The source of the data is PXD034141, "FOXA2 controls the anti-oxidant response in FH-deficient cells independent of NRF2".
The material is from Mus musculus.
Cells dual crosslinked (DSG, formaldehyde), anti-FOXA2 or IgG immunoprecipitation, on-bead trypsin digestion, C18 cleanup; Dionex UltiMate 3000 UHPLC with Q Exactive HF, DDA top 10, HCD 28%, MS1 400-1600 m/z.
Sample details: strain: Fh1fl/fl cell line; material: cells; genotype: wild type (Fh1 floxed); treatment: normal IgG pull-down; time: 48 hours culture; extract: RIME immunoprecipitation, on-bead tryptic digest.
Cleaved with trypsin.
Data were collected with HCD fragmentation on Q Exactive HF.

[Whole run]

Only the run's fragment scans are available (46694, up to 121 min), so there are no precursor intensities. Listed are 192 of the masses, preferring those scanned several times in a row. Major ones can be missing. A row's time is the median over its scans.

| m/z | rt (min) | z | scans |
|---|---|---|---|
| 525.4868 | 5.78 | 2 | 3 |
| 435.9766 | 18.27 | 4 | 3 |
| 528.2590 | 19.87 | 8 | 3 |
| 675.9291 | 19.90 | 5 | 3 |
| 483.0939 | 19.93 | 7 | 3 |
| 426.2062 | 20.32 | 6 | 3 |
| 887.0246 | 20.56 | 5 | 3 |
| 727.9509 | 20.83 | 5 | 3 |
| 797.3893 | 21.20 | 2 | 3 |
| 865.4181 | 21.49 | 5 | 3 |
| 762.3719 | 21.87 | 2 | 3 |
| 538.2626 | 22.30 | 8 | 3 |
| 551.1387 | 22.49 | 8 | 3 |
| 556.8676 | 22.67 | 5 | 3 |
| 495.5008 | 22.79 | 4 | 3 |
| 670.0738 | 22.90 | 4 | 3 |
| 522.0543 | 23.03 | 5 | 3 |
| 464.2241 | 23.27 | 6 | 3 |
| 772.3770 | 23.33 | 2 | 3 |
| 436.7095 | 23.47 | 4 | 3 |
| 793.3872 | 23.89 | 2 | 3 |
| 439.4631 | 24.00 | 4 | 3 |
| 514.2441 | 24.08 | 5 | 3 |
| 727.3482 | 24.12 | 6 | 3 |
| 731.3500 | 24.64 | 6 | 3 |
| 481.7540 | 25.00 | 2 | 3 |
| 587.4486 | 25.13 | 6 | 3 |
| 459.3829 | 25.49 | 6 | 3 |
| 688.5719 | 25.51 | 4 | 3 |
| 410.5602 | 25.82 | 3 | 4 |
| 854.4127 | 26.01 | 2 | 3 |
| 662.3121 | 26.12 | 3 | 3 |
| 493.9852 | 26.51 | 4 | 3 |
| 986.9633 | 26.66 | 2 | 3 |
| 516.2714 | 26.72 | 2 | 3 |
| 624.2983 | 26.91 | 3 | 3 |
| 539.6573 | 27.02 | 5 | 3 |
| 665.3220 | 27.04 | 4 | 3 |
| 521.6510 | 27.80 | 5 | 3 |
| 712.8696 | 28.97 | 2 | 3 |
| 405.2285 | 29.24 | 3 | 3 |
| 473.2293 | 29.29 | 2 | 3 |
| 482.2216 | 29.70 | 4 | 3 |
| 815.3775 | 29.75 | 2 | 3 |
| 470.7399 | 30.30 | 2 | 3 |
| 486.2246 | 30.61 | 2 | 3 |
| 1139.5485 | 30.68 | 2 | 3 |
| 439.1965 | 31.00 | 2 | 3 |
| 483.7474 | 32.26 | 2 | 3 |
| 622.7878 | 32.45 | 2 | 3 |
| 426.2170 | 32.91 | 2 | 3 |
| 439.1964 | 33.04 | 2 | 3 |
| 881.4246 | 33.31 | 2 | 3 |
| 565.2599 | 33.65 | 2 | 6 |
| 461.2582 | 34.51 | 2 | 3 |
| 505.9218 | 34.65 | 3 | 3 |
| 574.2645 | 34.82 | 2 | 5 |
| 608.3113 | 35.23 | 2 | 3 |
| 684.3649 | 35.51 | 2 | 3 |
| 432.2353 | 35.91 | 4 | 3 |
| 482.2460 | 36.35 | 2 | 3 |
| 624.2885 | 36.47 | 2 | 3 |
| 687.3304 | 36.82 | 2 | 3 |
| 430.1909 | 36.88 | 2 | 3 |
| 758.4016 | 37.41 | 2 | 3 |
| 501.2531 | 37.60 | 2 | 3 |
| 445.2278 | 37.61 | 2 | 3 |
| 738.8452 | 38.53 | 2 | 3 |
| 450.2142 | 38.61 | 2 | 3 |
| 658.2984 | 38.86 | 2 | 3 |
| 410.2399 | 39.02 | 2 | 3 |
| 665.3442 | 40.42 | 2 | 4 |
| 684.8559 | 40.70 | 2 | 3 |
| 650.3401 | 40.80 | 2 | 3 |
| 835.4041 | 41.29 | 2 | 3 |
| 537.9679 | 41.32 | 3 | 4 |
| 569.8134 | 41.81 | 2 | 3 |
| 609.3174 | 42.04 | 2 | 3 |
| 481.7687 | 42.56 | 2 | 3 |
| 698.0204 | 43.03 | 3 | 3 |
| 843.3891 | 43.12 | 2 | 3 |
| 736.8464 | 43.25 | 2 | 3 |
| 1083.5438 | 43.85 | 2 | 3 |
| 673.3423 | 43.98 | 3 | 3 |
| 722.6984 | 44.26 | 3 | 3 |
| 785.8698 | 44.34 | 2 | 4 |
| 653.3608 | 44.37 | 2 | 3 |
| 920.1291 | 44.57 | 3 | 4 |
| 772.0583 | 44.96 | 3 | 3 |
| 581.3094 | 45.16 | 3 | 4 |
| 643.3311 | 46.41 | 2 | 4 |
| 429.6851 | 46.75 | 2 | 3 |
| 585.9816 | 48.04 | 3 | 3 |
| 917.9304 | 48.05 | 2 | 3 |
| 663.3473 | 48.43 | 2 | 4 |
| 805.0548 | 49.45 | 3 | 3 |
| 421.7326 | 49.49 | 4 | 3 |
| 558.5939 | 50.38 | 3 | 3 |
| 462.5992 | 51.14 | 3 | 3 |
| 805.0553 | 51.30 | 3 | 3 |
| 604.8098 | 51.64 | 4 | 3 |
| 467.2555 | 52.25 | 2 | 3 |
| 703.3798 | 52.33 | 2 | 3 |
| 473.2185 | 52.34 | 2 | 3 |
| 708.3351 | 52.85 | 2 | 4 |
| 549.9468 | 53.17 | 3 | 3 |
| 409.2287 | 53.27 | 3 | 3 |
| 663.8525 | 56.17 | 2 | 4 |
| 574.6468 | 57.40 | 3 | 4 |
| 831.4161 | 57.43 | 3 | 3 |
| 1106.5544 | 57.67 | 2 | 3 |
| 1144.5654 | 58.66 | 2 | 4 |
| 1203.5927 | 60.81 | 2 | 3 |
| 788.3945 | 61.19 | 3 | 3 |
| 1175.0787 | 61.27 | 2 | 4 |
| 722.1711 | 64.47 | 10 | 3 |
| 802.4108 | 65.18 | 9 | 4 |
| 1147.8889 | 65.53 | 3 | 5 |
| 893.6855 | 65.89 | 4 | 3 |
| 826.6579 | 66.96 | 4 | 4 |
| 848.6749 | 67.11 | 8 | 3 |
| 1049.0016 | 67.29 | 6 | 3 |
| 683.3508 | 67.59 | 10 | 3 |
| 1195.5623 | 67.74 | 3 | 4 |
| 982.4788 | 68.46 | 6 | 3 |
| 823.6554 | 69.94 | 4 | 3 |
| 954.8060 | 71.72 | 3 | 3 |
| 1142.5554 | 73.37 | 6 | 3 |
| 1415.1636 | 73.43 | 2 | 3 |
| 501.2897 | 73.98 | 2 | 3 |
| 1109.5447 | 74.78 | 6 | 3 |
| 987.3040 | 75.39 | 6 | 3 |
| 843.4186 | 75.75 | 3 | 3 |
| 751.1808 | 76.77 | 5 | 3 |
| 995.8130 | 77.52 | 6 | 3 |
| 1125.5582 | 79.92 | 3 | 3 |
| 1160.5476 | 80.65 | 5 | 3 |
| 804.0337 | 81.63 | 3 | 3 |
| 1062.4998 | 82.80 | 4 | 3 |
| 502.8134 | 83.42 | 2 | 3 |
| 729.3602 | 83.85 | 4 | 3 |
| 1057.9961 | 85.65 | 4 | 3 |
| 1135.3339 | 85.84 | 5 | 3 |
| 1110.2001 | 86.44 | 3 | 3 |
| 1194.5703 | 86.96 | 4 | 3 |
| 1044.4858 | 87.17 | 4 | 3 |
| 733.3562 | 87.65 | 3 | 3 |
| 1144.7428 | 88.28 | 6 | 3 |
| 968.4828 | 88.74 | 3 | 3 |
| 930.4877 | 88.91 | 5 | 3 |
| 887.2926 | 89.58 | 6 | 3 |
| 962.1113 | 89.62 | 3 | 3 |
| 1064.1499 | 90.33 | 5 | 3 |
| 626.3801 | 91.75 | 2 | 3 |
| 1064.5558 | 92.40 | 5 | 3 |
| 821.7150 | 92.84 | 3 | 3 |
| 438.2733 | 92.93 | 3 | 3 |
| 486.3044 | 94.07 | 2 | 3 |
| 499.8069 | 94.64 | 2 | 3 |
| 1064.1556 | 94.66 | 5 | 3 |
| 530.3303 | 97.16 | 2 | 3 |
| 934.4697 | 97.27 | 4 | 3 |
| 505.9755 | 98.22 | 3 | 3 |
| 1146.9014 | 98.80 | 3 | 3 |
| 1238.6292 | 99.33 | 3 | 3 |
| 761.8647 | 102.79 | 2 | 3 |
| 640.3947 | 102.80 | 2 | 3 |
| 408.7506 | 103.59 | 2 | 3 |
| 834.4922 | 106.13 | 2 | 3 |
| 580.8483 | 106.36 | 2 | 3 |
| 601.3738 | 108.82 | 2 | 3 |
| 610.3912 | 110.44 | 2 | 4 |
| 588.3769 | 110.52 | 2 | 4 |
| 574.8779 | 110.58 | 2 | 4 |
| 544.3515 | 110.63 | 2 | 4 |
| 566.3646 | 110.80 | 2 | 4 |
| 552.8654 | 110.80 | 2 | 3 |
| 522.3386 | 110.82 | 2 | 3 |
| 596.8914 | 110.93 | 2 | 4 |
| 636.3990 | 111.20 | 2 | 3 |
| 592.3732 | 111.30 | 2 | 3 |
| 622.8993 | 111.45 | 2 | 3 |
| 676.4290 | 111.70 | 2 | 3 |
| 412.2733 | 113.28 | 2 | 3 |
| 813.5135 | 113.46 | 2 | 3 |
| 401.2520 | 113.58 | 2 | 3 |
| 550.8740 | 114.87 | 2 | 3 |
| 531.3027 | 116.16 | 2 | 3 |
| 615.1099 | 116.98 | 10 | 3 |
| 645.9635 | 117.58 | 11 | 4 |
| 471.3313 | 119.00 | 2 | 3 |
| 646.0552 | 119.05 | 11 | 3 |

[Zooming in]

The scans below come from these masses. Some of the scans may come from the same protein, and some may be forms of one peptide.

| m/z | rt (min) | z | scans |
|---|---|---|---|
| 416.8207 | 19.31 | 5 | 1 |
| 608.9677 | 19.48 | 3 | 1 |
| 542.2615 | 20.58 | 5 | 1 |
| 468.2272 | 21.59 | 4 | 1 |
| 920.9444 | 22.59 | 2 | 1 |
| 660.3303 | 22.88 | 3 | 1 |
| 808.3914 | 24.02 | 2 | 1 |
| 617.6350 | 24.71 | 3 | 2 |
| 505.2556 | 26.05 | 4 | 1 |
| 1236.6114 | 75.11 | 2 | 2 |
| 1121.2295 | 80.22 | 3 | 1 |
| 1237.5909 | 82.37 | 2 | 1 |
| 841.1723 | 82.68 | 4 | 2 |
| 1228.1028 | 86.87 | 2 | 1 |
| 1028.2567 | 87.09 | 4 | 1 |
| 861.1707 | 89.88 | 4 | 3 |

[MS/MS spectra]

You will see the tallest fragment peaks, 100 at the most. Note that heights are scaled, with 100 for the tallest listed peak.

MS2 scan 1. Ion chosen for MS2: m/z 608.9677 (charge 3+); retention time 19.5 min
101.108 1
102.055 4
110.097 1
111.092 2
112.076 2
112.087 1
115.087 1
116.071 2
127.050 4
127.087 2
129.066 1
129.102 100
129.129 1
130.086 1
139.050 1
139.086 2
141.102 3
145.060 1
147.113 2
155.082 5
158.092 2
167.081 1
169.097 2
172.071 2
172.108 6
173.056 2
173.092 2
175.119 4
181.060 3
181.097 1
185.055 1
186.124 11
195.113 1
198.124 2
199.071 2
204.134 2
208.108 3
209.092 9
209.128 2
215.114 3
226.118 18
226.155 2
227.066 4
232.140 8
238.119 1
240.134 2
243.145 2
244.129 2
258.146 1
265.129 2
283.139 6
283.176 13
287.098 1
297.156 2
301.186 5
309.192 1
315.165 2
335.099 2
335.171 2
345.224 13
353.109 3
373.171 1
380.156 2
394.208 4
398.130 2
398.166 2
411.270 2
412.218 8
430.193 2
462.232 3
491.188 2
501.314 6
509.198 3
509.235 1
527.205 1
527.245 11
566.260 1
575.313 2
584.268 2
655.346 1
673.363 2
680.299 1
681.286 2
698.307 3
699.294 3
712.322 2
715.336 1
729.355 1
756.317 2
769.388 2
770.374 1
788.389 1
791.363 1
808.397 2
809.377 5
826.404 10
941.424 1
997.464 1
Candidates:
* QPGVMGFPGPKGANGEPGK - medium, 65%
* QPGVMGFPGKPGANGEPGK - very low, 15%
From: Collagen alpha-1(II) chain (Col2a1, P28481), if the peptide is right
Fragment assignments for the first candidate:
| m/z | ion |
|---|---|
| 147.11 | y1 |
| 204.13 | y2 |
| 301.19 | y3 |
| 244.13 | y5^2 |
| 729.36 | y8 |
| 226.12 | b2 |
| 283.14 | b3 |
| 129.10 | y1-H2O |
| 130.09 | y1-NH3 |
| 186.12 | y2-H2O |
| 283.18 | y3-H2O |
| 412.22 | y4-H2O |
| 584.27 | y6-NH3 |
| 712.32 | y8-NH3 |
| 208.11 | b2-H2O |
| 209.09 | b2-NH3 |
| 265.13 | b3-H2O |
| 198.12 | a2 |
| 101.11 | Imm-K |
| 102.06 | Imm-E |

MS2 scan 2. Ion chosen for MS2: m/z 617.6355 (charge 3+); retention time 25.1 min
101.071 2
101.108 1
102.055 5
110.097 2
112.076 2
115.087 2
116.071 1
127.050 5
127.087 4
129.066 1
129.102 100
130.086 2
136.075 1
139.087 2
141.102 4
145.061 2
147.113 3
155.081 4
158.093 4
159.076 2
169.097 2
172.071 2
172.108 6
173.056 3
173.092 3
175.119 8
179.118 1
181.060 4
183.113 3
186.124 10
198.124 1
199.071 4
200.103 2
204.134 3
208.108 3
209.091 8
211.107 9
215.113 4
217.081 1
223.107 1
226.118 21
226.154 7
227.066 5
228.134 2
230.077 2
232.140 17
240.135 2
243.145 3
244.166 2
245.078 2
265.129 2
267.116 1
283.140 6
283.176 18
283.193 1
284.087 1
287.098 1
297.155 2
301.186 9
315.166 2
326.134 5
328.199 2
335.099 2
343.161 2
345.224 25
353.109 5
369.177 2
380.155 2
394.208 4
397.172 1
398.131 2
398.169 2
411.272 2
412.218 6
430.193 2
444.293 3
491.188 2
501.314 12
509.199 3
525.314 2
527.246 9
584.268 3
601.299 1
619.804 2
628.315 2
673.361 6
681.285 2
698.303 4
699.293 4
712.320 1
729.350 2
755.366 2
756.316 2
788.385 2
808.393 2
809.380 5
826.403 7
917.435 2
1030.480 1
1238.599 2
Candidates: no peptide assigned

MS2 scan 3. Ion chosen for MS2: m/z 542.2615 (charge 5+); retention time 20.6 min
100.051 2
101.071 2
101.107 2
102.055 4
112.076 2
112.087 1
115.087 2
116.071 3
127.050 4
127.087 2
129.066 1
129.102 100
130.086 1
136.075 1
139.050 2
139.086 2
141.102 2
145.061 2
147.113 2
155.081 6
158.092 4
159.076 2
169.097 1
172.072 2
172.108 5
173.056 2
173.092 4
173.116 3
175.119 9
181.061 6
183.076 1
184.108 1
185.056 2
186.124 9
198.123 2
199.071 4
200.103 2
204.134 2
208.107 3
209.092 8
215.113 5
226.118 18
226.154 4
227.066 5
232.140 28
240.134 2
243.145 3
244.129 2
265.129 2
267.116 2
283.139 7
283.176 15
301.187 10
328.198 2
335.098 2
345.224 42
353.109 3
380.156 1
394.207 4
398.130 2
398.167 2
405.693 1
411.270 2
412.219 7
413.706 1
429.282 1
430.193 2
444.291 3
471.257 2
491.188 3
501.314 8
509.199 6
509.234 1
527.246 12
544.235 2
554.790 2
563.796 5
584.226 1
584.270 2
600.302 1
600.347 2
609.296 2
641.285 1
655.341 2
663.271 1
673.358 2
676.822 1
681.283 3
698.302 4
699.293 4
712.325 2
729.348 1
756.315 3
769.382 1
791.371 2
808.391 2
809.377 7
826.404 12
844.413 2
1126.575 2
Candidates:
* [Delta:H(2)C(2)]-EEDNNKPGKEDGNKPGKEDGNKPGK - very low, 35%
From: Immunoglobulin G-binding protein A (spa, P38507, Staphylococcus aureus), a common contaminant, if the peptide is right
Fragment assignments:
| m/z | ion |
|---|---|
| 147.11 | y1 |
| 204.13 | y2 |
| 301.19 | y3 |
| 429.28 | y4 |
| 600.35 | y6 |
| 844.41 | y8 |
| 1126.58 | y11 |
| 563.80 | y11^2 |
| 756.32 | b6 |
| 584.27 | b10^2 |
| 129.10 | y1-H2O |
| 130.09 | y1-NH3 |
| 186.12 | y2-H2O |
| 283.18 | y3-H2O |
| 411.27 | y4-H2O |
| 826.40 | y8-H2O |
| 413.71 | y8-H2O^2 |
| 554.79 | y11-H2O^2 |
| 101.11 | Imm-K |
| 102.06 | Imm-E |

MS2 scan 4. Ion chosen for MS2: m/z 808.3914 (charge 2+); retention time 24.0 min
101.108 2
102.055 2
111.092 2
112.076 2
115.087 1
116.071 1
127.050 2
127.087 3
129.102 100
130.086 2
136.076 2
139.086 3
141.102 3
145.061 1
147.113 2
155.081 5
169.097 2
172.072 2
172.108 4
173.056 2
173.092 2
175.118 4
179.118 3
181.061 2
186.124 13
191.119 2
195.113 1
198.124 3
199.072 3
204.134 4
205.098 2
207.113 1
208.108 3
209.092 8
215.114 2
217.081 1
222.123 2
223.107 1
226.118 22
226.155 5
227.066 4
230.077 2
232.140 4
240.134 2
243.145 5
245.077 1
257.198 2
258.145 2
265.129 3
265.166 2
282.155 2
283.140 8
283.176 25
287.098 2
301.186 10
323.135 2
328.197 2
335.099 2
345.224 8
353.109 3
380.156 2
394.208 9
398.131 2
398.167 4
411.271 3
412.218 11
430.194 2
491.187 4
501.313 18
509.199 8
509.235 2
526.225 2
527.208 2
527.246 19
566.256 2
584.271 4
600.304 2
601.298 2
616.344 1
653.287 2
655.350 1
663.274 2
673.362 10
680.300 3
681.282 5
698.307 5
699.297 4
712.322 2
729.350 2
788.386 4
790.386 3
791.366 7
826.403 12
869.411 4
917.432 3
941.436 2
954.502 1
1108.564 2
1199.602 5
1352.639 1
Candidates:
* GVM[Oxidation]GFPGPKGANGEPGK - low, 60%
From: Collagen alpha-1(II) chain (Col2a1, P28481), if the peptide is right
Fragment assignments:
| m/z | ion |
|---|---|
| 147.11 | y1 |
| 204.13 | y2 |
| 301.19 | y3 |
| 601.30 | y6 |
| 729.35 | y8 |
| 954.50 | y10 |
| 1108.56 | y12 |
| 130.09 | y1-NH3 |
| 186.12 | y2-H2O |
| 283.18 | y3-H2O |
| 412.22 | y4-H2O |
| 584.27 | y6-NH3 |
| 712.32 | y8-NH3 |
| 139.09 | b2-H2O |
| 240.13 | b3-CH4SO |
| 129.10 | a2 |
| 398.17 | NGEP internal |
| 101.11 | Imm-K |
| 102.06 | Imm-E |

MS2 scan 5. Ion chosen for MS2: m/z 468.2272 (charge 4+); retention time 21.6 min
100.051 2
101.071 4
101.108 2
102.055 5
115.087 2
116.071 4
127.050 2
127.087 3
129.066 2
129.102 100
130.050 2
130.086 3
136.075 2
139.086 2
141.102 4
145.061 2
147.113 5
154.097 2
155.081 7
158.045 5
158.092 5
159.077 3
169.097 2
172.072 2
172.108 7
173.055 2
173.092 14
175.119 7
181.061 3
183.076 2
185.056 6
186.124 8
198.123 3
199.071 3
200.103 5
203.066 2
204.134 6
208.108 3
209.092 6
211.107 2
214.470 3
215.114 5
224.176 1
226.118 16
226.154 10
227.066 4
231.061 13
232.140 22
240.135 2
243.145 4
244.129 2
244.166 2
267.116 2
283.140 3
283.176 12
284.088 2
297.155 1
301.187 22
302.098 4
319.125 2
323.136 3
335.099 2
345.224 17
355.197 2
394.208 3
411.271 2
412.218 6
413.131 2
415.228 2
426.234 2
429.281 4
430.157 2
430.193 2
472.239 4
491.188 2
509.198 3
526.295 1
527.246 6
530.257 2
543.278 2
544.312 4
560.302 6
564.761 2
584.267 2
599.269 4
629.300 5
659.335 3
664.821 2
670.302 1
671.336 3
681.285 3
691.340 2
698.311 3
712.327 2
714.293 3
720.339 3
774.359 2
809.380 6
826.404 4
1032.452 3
Candidates:
* LNDAQAPKEEDN[Deamidated]N[Deamidated]KPGK - fairly high, 90%
From: Immunoglobulin G-binding protein A (spa, P38507, Staphylococcus aureus), a common contaminant
Fragment assignments:
| m/z | ion |
|---|---|
| 147.11 | y1 |
| 204.13 | y2 |
| 301.19 | y3 |
| 429.28 | y4 |
| 544.31 | y5 |
| 659.34 | y6 |
| 774.36 | y7 |
| 1032.45 | y9 |
| 629.30 | y11^2 |
| 664.82 | y12^2 |
| 129.10 | y1-H2O |
| 130.09 | y1-NH3 |
| 186.12 | y2-H2O |
| 283.18 | y3-H2O |
| 411.27 | y4-H2O |
| 720.34 | y13-NH3^2 |
| 211.11 | b2-NH3 |
| 101.07 | Imm-Q |
| 101.11 | Imm-K |
| 102.06 | Imm-E |

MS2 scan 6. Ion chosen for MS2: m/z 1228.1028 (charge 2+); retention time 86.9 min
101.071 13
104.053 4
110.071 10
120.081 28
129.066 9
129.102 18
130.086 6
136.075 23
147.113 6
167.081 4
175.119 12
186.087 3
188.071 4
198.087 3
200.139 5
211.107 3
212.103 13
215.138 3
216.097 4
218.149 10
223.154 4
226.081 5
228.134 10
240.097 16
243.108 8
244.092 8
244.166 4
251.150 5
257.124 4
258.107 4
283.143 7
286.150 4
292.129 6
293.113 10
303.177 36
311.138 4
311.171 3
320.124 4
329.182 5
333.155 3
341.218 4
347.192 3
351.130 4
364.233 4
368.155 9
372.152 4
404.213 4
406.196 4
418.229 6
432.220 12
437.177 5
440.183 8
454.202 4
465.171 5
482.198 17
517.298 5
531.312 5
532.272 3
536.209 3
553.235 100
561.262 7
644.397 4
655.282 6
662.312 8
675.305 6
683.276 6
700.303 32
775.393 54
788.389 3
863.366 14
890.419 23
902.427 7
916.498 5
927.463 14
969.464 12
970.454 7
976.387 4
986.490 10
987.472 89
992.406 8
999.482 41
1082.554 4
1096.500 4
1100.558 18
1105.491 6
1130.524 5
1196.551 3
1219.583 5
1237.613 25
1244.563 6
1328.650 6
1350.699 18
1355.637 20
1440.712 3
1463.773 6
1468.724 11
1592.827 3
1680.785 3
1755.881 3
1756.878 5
Candidates: unassigned

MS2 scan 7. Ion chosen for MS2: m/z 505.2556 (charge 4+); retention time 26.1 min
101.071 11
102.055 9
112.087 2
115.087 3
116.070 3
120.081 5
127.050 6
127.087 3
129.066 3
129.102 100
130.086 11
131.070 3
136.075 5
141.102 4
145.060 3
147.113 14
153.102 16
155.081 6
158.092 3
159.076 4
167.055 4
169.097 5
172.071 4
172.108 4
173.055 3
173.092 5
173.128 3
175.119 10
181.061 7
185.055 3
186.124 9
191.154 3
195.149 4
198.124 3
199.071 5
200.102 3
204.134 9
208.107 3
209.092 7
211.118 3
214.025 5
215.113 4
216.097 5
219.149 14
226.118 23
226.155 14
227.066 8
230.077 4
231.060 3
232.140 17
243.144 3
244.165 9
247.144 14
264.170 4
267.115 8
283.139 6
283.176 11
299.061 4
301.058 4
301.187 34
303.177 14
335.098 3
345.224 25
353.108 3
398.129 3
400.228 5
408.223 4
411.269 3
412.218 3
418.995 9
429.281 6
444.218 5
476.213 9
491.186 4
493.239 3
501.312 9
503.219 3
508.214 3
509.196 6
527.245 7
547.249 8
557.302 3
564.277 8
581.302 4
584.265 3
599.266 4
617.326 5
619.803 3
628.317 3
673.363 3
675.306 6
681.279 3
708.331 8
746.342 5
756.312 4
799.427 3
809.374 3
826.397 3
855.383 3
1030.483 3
Candidates:
* KLNDAQAPKEEDNNKPGK and a sodium ion in place of a proton (+21.982 Da), position not fixed by the fragments - low, 40%
From: Immunoglobulin G-binding protein A (spa, P38507, Staphylococcus aureus), a common contaminant, if the peptide is right
Fragment assignments:
| m/z | ion |
|---|---|
| 147.11 | y1 |
| 204.13 | y2 |
| 301.19 | y3 |
| 429.28 | y4 |
| 1030.48 | y9 |
| 628.32 | y11^2 |
| 493.24 | b4 |
| 564.28 | b5 |
| 129.10 | y1-H2O |
| 130.09 | y1-NH3 |
| 186.12 | y2-H2O |
| 283.18 | y3-H2O |
| 411.27 | y4-H2O |
| 619.80 | y11-NH3^2 |
| 476.21 | b4-NH3 |
| 547.25 | b5-NH3 |
| 675.31 | b6-NH3 |
| 746.34 | b7-NH3 |
| 101.07 | Imm-Q |
| 102.06 | Imm-E |

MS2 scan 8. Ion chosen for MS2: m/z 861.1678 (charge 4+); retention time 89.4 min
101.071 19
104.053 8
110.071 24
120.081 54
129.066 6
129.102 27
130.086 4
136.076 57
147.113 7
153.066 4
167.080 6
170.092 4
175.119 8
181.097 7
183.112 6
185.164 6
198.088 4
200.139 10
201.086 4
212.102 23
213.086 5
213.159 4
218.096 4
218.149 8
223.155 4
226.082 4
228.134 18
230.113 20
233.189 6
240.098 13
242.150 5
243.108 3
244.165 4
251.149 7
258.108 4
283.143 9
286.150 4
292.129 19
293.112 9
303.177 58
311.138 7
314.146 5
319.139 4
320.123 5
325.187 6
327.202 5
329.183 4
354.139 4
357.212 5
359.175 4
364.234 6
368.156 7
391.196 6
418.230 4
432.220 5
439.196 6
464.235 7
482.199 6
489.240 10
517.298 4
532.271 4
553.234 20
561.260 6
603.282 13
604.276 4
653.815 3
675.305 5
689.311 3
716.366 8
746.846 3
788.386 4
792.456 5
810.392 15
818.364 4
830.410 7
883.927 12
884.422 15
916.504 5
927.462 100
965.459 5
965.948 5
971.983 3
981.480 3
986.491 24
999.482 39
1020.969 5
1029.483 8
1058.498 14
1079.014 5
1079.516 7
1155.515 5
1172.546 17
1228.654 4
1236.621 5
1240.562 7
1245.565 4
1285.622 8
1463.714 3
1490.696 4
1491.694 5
Candidates: no peptide assigned

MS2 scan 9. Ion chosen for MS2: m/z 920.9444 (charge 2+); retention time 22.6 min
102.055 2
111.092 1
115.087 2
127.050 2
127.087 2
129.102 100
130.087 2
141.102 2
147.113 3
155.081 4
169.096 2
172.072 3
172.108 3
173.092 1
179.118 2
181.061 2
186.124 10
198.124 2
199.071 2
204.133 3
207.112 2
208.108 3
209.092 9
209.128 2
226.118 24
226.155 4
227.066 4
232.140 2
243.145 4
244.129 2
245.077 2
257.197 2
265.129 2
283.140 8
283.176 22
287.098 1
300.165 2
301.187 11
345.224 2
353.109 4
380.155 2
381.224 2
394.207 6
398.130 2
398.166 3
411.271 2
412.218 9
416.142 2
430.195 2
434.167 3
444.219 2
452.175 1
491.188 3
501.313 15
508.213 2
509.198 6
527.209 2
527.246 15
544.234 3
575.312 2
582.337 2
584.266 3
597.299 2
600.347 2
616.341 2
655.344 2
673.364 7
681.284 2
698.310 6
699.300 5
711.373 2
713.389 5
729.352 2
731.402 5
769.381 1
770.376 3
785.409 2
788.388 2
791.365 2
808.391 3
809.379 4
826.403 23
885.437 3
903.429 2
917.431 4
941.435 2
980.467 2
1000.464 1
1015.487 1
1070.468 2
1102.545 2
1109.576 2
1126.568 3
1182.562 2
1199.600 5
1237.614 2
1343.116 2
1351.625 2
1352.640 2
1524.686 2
Candidates:
* QPGVM[Oxidation]GFPGPKGANGEPGK - low, 40%
* QPGVM[Oxidation]GFPGKPGANGEPGK - very low, 5%
From: Collagen alpha-1(II) chain (Col2a1, P28481), if the peptide is right
Fragment assignments for the first candidate:
| m/z | ion |
|---|---|
| 147.11 | y1 |
| 204.13 | y2 |
| 301.19 | y3 |
| 729.35 | y8 |
| 808.39 | y17^2 |
| 226.12 | b2 |
| 283.14 | b3 |
| 129.10 | y1-H2O |
| 130.09 | y1-NH3 |
| 186.12 | y2-H2O |
| 283.18 | y3-H2O |
| 412.22 | y4-H2O |
| 584.27 | y6-NH3 |
| 208.11 | b2-H2O |
| 209.09 | b2-NH3 |
| 265.13 | b3-H2O |
| 198.12 | a2 |
| 102.06 | Imm-E |

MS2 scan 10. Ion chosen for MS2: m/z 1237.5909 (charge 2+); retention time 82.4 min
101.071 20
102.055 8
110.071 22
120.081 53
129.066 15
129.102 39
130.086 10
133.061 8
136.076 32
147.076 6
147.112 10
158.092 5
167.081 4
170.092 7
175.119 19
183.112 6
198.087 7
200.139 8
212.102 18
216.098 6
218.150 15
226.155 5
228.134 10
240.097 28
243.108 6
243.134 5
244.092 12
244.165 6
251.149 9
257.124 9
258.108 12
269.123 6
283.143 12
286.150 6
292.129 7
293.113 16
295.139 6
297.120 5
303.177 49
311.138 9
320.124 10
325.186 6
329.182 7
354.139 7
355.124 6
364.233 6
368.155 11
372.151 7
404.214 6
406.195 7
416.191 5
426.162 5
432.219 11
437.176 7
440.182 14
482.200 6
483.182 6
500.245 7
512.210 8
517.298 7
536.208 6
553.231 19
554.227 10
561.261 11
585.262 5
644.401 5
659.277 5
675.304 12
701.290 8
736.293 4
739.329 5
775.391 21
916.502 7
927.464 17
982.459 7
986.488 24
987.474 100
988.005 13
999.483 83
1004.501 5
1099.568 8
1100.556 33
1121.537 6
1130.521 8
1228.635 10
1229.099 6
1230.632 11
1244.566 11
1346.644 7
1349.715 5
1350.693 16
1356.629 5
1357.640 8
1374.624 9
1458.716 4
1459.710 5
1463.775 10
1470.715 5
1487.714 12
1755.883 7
Candidates:
* EQQN[Deamidated]AFYEILHLPN[Deamidated]LTEEQR - very low, 30%
From: Immunoglobulin G-binding protein A (spa, P38507, Staphylococcus aureus), a common contaminant, if the peptide is right
Fragment assignments:
| m/z | ion |
|---|---|
| 175.12 | y1 |
| 303.18 | y2 |
| 432.22 | y3 |
| 561.26 | y4 |
| 775.39 | y6 |
| 987.47 | y8 |
| 1100.56 | y9 |
| 1350.69 | y11 |
| 1463.78 | y12 |
| 1755.88 | y14 |
| 258.11 | b2 |
| 1374.62 | b11 |
| 1487.71 | b12 |
| 158.09 | y1-NH3 |
| 286.15 | y2-NH3 |
| 240.10 | b2-H2O |
| 368.16 | b3-H2O |
| 483.18 | b4-H2O |
| 701.29 | b6-H2O |
| 1356.63 | b11-H2O |
| 102.06 | a1 |
| 1459.71 | a12 |
| 216.10 | QN[Deamidated]-CO internal |
| 243.13 | EI internal |
| 244.09 | QN[Deamidated] internal |
| 251.15 | LH internal |
| 257.12 | QQ internal |
| 283.14 | FY-CO internal |
| 293.11 | YE internal |
| 311.14 | FY internal |
| 364.23 | ILH internal |
| 372.15 | QQN[Deamidated] internal |
| 406.20 | YEI internal |
| 440.18 | FYE internal |
| 101.07 | Imm-Q |
| 110.07 | Imm-H |
| 120.08 | Imm-F |
| 136.08 | Imm-Y |
| 1357.64 | b11-H2O+i |

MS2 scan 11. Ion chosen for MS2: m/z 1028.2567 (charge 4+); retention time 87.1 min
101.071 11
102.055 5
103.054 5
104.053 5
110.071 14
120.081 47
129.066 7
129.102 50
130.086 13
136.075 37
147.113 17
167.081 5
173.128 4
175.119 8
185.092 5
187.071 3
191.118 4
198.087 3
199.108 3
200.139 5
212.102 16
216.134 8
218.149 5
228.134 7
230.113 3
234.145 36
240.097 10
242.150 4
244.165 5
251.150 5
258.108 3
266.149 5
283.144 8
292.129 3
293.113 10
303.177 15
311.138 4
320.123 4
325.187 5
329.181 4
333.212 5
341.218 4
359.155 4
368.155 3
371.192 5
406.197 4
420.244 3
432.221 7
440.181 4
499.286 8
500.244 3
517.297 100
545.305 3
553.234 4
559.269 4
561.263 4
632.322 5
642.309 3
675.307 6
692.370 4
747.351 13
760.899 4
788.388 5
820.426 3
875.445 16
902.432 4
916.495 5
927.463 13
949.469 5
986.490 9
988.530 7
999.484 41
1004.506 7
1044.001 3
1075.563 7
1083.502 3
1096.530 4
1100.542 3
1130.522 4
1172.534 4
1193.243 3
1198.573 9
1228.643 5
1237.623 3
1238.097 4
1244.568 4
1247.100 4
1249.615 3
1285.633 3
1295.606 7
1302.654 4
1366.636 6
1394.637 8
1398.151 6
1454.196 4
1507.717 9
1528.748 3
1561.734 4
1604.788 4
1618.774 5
Candidates:
* EQQNAFYEILHLPNLTEEQRNGFIQSLKDDPSVSK and a sodium ion in place of a proton (+21.982 Da), position not fixed by the fragments - low, 40%
From: Immunoglobulin G-binding protein A (spa, P38507, Staphylococcus aureus), a common contaminant, if the peptide is right
Fragment assignments:
| m/z | ion |
|---|---|
| 147.11 | y1 |
| 234.15 | y2 |
| 333.21 | y3 |
| 420.24 | y4 |
| 517.30 | y5 |
| 632.32 | y6 |
| 747.35 | y7 |
| 875.45 | y8 |
| 988.53 | y9 |
| 1075.56 | y10 |
| 760.90 | y14^2 |
| 258.11 | b2 |
| 1295.61 | b21^2 |
| 1454.20 | b24^2 |
| 1198.57 | b30^3 |
| 129.10 | y1-H2O |
| 130.09 | y1-NH3 |
| 216.13 | y2-H2O |
| 499.29 | y5-H2O |
| 240.10 | b2-H2O |
| 368.16 | b3-H2O |
| 553.23 | b5-H2O |
| 102.06 | a1 |
| 230.11 | a2 |
| 167.08 | PS-H2O internal |
| 185.09 | PS internal |
| 200.14 | NL-CO internal |
| 212.10 | PN internal |
| 228.13 | NL internal |
| 242.15 | IQ internal |
| 251.15 | LH internal |
| 283.14 | FY-CO internal |
| 311.14 | FY internal |
| 325.19 | LPN internal |
| 329.18 | NLT internal |
| 359.16 | KDD internal |
| 371.19 | PSVS internal |
| 432.22 | NGFI internal |
| 101.07 | Imm-Q |
| 110.07 | Imm-H |
| 120.08 | Imm-F |
| 136.08 | Imm-Y |

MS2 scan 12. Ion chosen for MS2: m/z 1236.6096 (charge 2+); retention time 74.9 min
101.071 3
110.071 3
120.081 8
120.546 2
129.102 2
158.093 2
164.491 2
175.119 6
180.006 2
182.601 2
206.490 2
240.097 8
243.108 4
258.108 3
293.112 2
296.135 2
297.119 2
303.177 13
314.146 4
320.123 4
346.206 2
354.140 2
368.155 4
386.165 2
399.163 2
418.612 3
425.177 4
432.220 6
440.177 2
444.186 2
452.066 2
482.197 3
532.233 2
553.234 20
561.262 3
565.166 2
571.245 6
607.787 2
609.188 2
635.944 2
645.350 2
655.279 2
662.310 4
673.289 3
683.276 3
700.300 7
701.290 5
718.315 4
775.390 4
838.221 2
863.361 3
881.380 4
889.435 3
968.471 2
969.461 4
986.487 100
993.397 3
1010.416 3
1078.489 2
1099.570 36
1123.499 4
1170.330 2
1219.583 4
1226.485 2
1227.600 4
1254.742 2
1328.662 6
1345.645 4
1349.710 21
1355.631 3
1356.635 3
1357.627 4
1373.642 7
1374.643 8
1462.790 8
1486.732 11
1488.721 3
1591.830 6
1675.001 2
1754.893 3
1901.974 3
Candidates:
* EQQNAFYEILHLPNLTEEQR - high, 99%
From: Immunoglobulin G-binding protein A (spa, P38507, Staphylococcus aureus), a common contaminant
Fragment assignments:
| m/z | ion |
|---|---|
| 175.12 | y1 |
| 303.18 | y2 |
| 432.22 | y3 |
| 561.26 | y4 |
| 662.31 | y5 |
| 775.39 | y6 |
| 889.44 | y7 |
| 986.49 | y8 |
| 1099.57 | y9 |
| 1349.71 | y11 |
| 1462.79 | y12 |
| 1591.83 | y13 |
| 1754.89 | y14 |
| 1901.97 | y15 |
| 258.11 | b2 |
| 386.17 | b3 |
| 571.25 | b5 |
| 718.32 | b6 |
| 881.38 | b7 |
| 1010.42 | b8 |
| 1123.50 | b9 |
| 1373.64 | b11 |
| 1486.73 | b12 |
| 158.09 | y1-NH3 |
| 968.47 | y8-H2O |
| 969.46 | y8-NH3 |
| 240.10 | b2-H2O |
| 368.16 | b3-H2O |
| 482.20 | b4-H2O |
| 553.23 | b5-H2O |
| 700.30 | b6-H2O |
| 701.29 | b6-NH3 |
| 863.36 | b7-H2O |
| 993.40 | b8-NH3 |
| 1355.63 | b11-H2O |
| 1356.64 | b11-NH3 |
| 1345.65 | a11 |
| 1227.60 | p-H2O^2 |
| 243.11 | QN internal |
| 293.11 | YE internal |
| 314.15 | QNA internal |
| 440.18 | FYE internal |
| 101.07 | Imm-Q |
| 110.07 | Imm-H |
| 120.08 | Imm-F |
| 1357.63 | b11-NH3+i |
| 1374.64 | b11+i |

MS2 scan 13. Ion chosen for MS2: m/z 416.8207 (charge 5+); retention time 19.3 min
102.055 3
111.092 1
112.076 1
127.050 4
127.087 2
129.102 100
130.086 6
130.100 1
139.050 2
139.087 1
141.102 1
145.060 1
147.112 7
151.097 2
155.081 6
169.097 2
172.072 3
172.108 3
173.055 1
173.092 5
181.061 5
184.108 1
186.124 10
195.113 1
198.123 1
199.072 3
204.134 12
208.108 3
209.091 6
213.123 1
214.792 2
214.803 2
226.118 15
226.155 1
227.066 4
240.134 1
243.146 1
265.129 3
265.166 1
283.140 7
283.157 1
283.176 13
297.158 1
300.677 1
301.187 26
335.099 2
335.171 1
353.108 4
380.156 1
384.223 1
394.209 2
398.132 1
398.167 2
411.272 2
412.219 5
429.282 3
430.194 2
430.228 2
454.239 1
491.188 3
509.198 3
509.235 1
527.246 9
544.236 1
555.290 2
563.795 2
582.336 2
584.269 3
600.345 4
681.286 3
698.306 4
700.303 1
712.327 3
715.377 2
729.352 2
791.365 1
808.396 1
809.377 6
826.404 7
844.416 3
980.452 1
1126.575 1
Candidates:
* KPGKEDGNKPGKEDGNKPGK - high, 99%
From: Immunoglobulin G-binding protein A (spa, P38507, Staphylococcus aureus), a common contaminant
Fragment assignments:
| m/z | ion |
|---|---|
| 147.11 | y1 |
| 204.13 | y2 |
| 301.19 | y3 |
| 151.10 | y3^2 |
| 429.28 | y4 |
| 600.35 | y6 |
| 300.68 | y6^2 |
| 715.38 | y7 |
| 844.42 | y8 |
| 1126.58 | y11 |
| 563.80 | y11^2 |
| 226.16 | b2 |
| 283.18 | b3 |
| 411.27 | b4 |
| 826.40 | b8 |
| 129.10 | y1-H2O |
| 130.09 | y1-NH3 |
| 186.12 | y2-H2O |
| 265.17 | b3-H2O |
| 808.40 | b8-H2O |
| 809.38 | b8-NH3 |
| 412.22 | PGKE internal |
| 430.19 | GKED internal |
| 527.25 | PGKED internal |
| 584.27 | PGKEDG internal |
| 102.06 | Imm-E |

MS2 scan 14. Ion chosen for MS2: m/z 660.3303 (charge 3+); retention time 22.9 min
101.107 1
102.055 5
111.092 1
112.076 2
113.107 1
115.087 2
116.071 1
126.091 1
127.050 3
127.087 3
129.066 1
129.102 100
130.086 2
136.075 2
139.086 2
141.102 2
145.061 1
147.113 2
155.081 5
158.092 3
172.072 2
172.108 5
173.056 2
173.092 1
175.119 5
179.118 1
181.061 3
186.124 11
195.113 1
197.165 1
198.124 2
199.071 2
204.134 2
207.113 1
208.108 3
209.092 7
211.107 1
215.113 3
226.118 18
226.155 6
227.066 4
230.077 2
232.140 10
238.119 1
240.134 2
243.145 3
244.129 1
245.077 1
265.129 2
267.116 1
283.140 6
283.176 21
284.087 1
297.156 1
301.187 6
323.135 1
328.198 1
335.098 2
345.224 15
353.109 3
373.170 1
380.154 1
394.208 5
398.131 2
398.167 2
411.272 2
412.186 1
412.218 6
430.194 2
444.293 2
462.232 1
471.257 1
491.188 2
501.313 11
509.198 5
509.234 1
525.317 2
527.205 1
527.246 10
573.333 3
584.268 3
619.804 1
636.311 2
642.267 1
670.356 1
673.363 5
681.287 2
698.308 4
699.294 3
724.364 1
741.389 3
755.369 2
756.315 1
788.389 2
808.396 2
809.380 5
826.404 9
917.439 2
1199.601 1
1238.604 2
Candidates:
* KLNDAQAPKEEDN[Ammonia-loss]NKPGK - very low, 20%
* KLNDAQAPKEEDNN[Ammonia-loss]KPGK - very low, 15%
From: Immunoglobulin G-binding protein A (spa, P38507, Staphylococcus aureus), a common contaminant, if the peptide is right
Fragment assignments for the first candidate:
| m/z | ion |
|---|---|
| 147.11 | y1 |
| 204.13 | y2 |
| 301.19 | y3 |
| 755.37 | y7 |
| 1238.60 | y11 |
| 619.80 | y11^2 |
| 471.26 | b4 |
| 670.36 | b6 |
| 741.39 | b7 |
| 129.10 | y1-H2O |
| 130.09 | y1-NH3 |
| 186.12 | y2-H2O |
| 283.18 | y3-H2O |
| 411.27 | y4-H2O |
| 917.44 | y17-NH3^2 |
| 724.36 | b7-NH3 |
| 101.11 | a1 |
| 102.06 | Imm-E |

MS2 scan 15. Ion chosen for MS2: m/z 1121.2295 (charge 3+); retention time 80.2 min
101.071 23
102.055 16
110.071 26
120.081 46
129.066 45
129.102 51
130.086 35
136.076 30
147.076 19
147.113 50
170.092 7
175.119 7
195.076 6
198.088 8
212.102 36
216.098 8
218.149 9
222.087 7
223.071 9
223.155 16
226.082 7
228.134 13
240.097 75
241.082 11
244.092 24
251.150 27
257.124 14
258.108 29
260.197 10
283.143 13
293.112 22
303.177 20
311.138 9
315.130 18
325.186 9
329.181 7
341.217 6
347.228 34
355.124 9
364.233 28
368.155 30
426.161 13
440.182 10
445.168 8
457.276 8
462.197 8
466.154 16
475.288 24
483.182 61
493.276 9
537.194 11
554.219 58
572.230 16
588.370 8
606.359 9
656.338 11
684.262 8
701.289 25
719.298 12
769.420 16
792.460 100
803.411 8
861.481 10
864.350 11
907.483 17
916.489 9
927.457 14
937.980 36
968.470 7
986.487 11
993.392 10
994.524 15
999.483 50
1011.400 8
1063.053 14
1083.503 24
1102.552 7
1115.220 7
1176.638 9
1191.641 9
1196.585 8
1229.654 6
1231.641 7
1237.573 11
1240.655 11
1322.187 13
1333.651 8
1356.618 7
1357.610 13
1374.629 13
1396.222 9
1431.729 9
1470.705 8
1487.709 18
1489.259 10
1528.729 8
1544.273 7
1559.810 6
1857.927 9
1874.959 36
Candidates:
* EQQN[Deamidated]AFYEILHLPNLTEEQRN[Deamidated]GFIQSLK - fairly high, 95%
From: Immunoglobulin G-binding protein A (spa, P38507, Staphylococcus aureus), a common contaminant
Fragment assignments:
| m/z | ion |
|---|---|
| 147.11 | y1 |
| 260.20 | y2 |
| 347.23 | y3 |
| 475.29 | y4 |
| 588.37 | y5 |
| 792.46 | y7 |
| 907.48 | y8 |
| 1191.64 | y10 |
| 1874.96 | y16 |
| 937.98 | y16^2 |
| 994.52 | y17^2 |
| 1063.05 | y18^2 |
| 1240.66 | y21^2 |
| 1322.19 | y22^2 |
| 258.11 | b2 |
| 572.23 | b5 |
| 719.30 | b6 |
| 1011.40 | b8 |
| 1237.57 | b10 |
| 1374.63 | b11 |
| 1487.71 | b12 |
| 129.10 | y1-H2O |
| 130.09 | y1-NH3 |
| 457.28 | y4-H2O |
| 1431.73 | y12-H2O |
| 1857.93 | y16-NH3 |
| 1231.64 | y21-H2O^2 |
| 1544.27 | y26-NH3^2 |
| 240.10 | b2-H2O |
| 241.08 | b2-NH3 |
| 368.16 | b3-H2O |
| 483.18 | b4-H2O |
| 554.22 | b5-H2O |
| 701.29 | b6-H2O |
| 864.35 | b7-H2O |
| 993.39 | b8-H2O |
| 1356.62 | b11-H2O |
| 1357.61 | b11-NH3 |
| 102.06 | a1 |
| 1115.22 | p-H2O^3 |
| 198.09 | QS-H2O internal |
| 212.10 | PN internal |
| 216.10 | QS internal |
| 223.16 | LH-CO internal |
| 228.13 | NL internal |
| 244.09 | QN[Deamidated] internal |
| 251.15 | LH internal |
| 257.12 | QQ internal |
| 283.14 | FY-CO internal |
| 293.11 | YE internal |
| 311.14 | FY internal |
| 315.13 | QN[Deamidated]A internal |
| 325.19 | LPN internal |
| 329.18 | NLT internal |
| 364.23 | ILH internal |
| 440.18 | FYE internal |
| 462.20 | QN[Deamidated]AF internal |
| 493.28 | EILH internal |
| 101.07 | Imm-Q |
| 110.07 | Imm-H |
| 120.08 | Imm-F |
| 136.08 | Imm-Y |

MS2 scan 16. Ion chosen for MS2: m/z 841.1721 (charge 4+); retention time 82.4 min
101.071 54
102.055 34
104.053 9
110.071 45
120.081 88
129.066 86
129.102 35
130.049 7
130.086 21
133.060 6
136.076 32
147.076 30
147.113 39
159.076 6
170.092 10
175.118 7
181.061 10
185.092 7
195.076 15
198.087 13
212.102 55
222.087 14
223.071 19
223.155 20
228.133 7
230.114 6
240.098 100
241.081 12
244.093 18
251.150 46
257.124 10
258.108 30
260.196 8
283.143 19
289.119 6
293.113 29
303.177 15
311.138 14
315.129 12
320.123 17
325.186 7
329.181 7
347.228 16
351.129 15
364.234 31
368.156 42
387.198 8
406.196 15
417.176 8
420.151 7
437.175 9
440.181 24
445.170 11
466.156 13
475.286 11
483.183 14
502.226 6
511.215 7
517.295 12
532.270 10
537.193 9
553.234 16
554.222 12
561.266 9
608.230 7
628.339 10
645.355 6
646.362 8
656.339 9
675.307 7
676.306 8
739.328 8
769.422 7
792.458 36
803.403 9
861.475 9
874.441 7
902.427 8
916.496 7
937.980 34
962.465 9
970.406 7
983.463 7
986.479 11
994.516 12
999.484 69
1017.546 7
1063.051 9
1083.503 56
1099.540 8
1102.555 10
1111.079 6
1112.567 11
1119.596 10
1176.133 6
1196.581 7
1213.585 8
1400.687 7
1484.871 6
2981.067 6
The same neutral mass as scan 15, in a different charge state, but 2 min later. The peaks in common include that scan's y1, y2, y3, y4, y7, y16^2, y17^2 and y18^2.
Candidates:
* EQQN[Deamidated]AFYEILHLPNLTEEQRN[Deamidated]GFIQSLK - low, 55%
* EQQNAFYEILHLPN[Deamidated]LTEEQRNGFIQSLK with an M+1 precursor - very low, 25%
* EQQN[Deamidated]AFYEILHLPN[Deamidated]LTEEQRNGFIQSLK - very low, 5%
From: Immunoglobulin G-binding protein A (spa, P38507, Staphylococcus aureus), a common contaminant
Fragment assignments for the first candidate:
| m/z | ion |
|---|---|
| 147.11 | y1 |
| 260.20 | y2 |
| 347.23 | y3 |
| 475.29 | y4 |
| 792.46 | y7 |
| 937.98 | y16^2 |
| 994.52 | y17^2 |
| 1063.05 | y18^2 |
| 1119.60 | y19^2 |
| 1176.13 | y20^2 |
| 258.11 | b2 |
| 129.10 | y1-H2O |
| 130.09 | y1-NH3 |
| 1111.08 | y19-NH3^2 |
| 240.10 | b2-H2O |
| 241.08 | b2-NH3 |
| 368.16 | b3-H2O |
| 483.18 | b4-H2O |
| 554.22 | b5-H2O |
| 102.06 | a1 |
| 230.11 | a2 |
| 315.13 | QN[Deamidated]A internal |
| 320.12 | N[Deamidated]GF internal |
| 325.19 | LPN internal |
| 329.18 | NLT internal |
| 364.23 | ILH internal |
| 406.20 | YEI internal |
| 440.18 | FYE internal |
| 511.22 | AFYE internal |
| 101.07 | Imm-Q |
| 110.07 | Imm-H |
| 120.08 | Imm-F |
| 136.08 | Imm-Y |

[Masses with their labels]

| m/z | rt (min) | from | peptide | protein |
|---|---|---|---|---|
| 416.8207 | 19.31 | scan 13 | KPGKEDGNKPGKEDGNKPGK | spa of Staphylococcus aureus, a contaminant |
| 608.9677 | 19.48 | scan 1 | QPGVMGFPGPKGANGEPGK (uncertain) | Col2a1, if the peptide is right |
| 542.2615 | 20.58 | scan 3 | [Delta:H(2)C(2)]-EEDNNKPGKEDGNKPGKEDGNKPGK (only a guess) | spa of Staphylococcus aureus, a contaminant, if the peptide is right |
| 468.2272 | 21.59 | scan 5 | LNDAQAPKEEDN[Deamidated]N[Deamidated]KPGK | spa of Staphylococcus aureus, a contaminant |
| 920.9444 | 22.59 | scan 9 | QPGVM[Oxidation]GFPGPKGANGEPGK (only a guess) | Col2a1, if the peptide is right |
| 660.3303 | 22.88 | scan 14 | KLNDAQAPKEEDN[Ammonia-loss]NKPGK (only a guess) | spa of Staphylococcus aureus, a contaminant, if the peptide is right |
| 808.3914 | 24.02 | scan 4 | GVM[Oxidation]GFPGPKGANGEPGK (uncertain) | Col2a1, if the peptide is right |
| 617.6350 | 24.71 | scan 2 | unknown | - |
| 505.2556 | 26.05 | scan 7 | KLNDAQAPKEEDNNKPGK with a sodium ion in place of a proton (+21.982 Da) (unlocalised) (only a guess) | spa of Staphylococcus aureus, a contaminant, if the peptide is right |
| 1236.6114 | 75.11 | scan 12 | EQQNAFYEILHLPNLTEEQR | spa of Staphylococcus aureus, a contaminant |
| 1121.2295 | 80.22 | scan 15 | EQQN[Deamidated]AFYEILHLPNLTEEQRN[Deamidated]GFIQSLK | spa of Staphylococcus aureus, a contaminant |
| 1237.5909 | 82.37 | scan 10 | EQQN[Deamidated]AFYEILHLPN[Deamidated]LTEEQR (only a guess) | spa of Staphylococcus aureus, a contaminant, if the peptide is right |
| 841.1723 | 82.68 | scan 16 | EQQN[Deamidated]AFYEILHLPNLTEEQRN[Deamidated]GFIQSLK (modification uncertain) | spa of Staphylococcus aureus, a contaminant |
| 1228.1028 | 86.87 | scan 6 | unknown | - |
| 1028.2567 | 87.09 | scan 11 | EQQNAFYEILHLPNLTEEQRNGFIQSLKDDPSVSK with a sodium ion in place of a proton (+21.982 Da) (unlocalised) (only a guess) | spa of Staphylococcus aureus, a contaminant, if the peptide is right |
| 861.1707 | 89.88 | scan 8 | unknown | - |

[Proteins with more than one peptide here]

- Scans 5, 12, 13, 15 and 16: 4 peptides of Immunoglobulin G-binding protein A (spa, P38507, Staphylococcus aureus), a common contaminant. These scans cover residues 277-304 and 320-352 of its 508 residues. Scans 3, 7, 10, 11 and 14 may belong here too.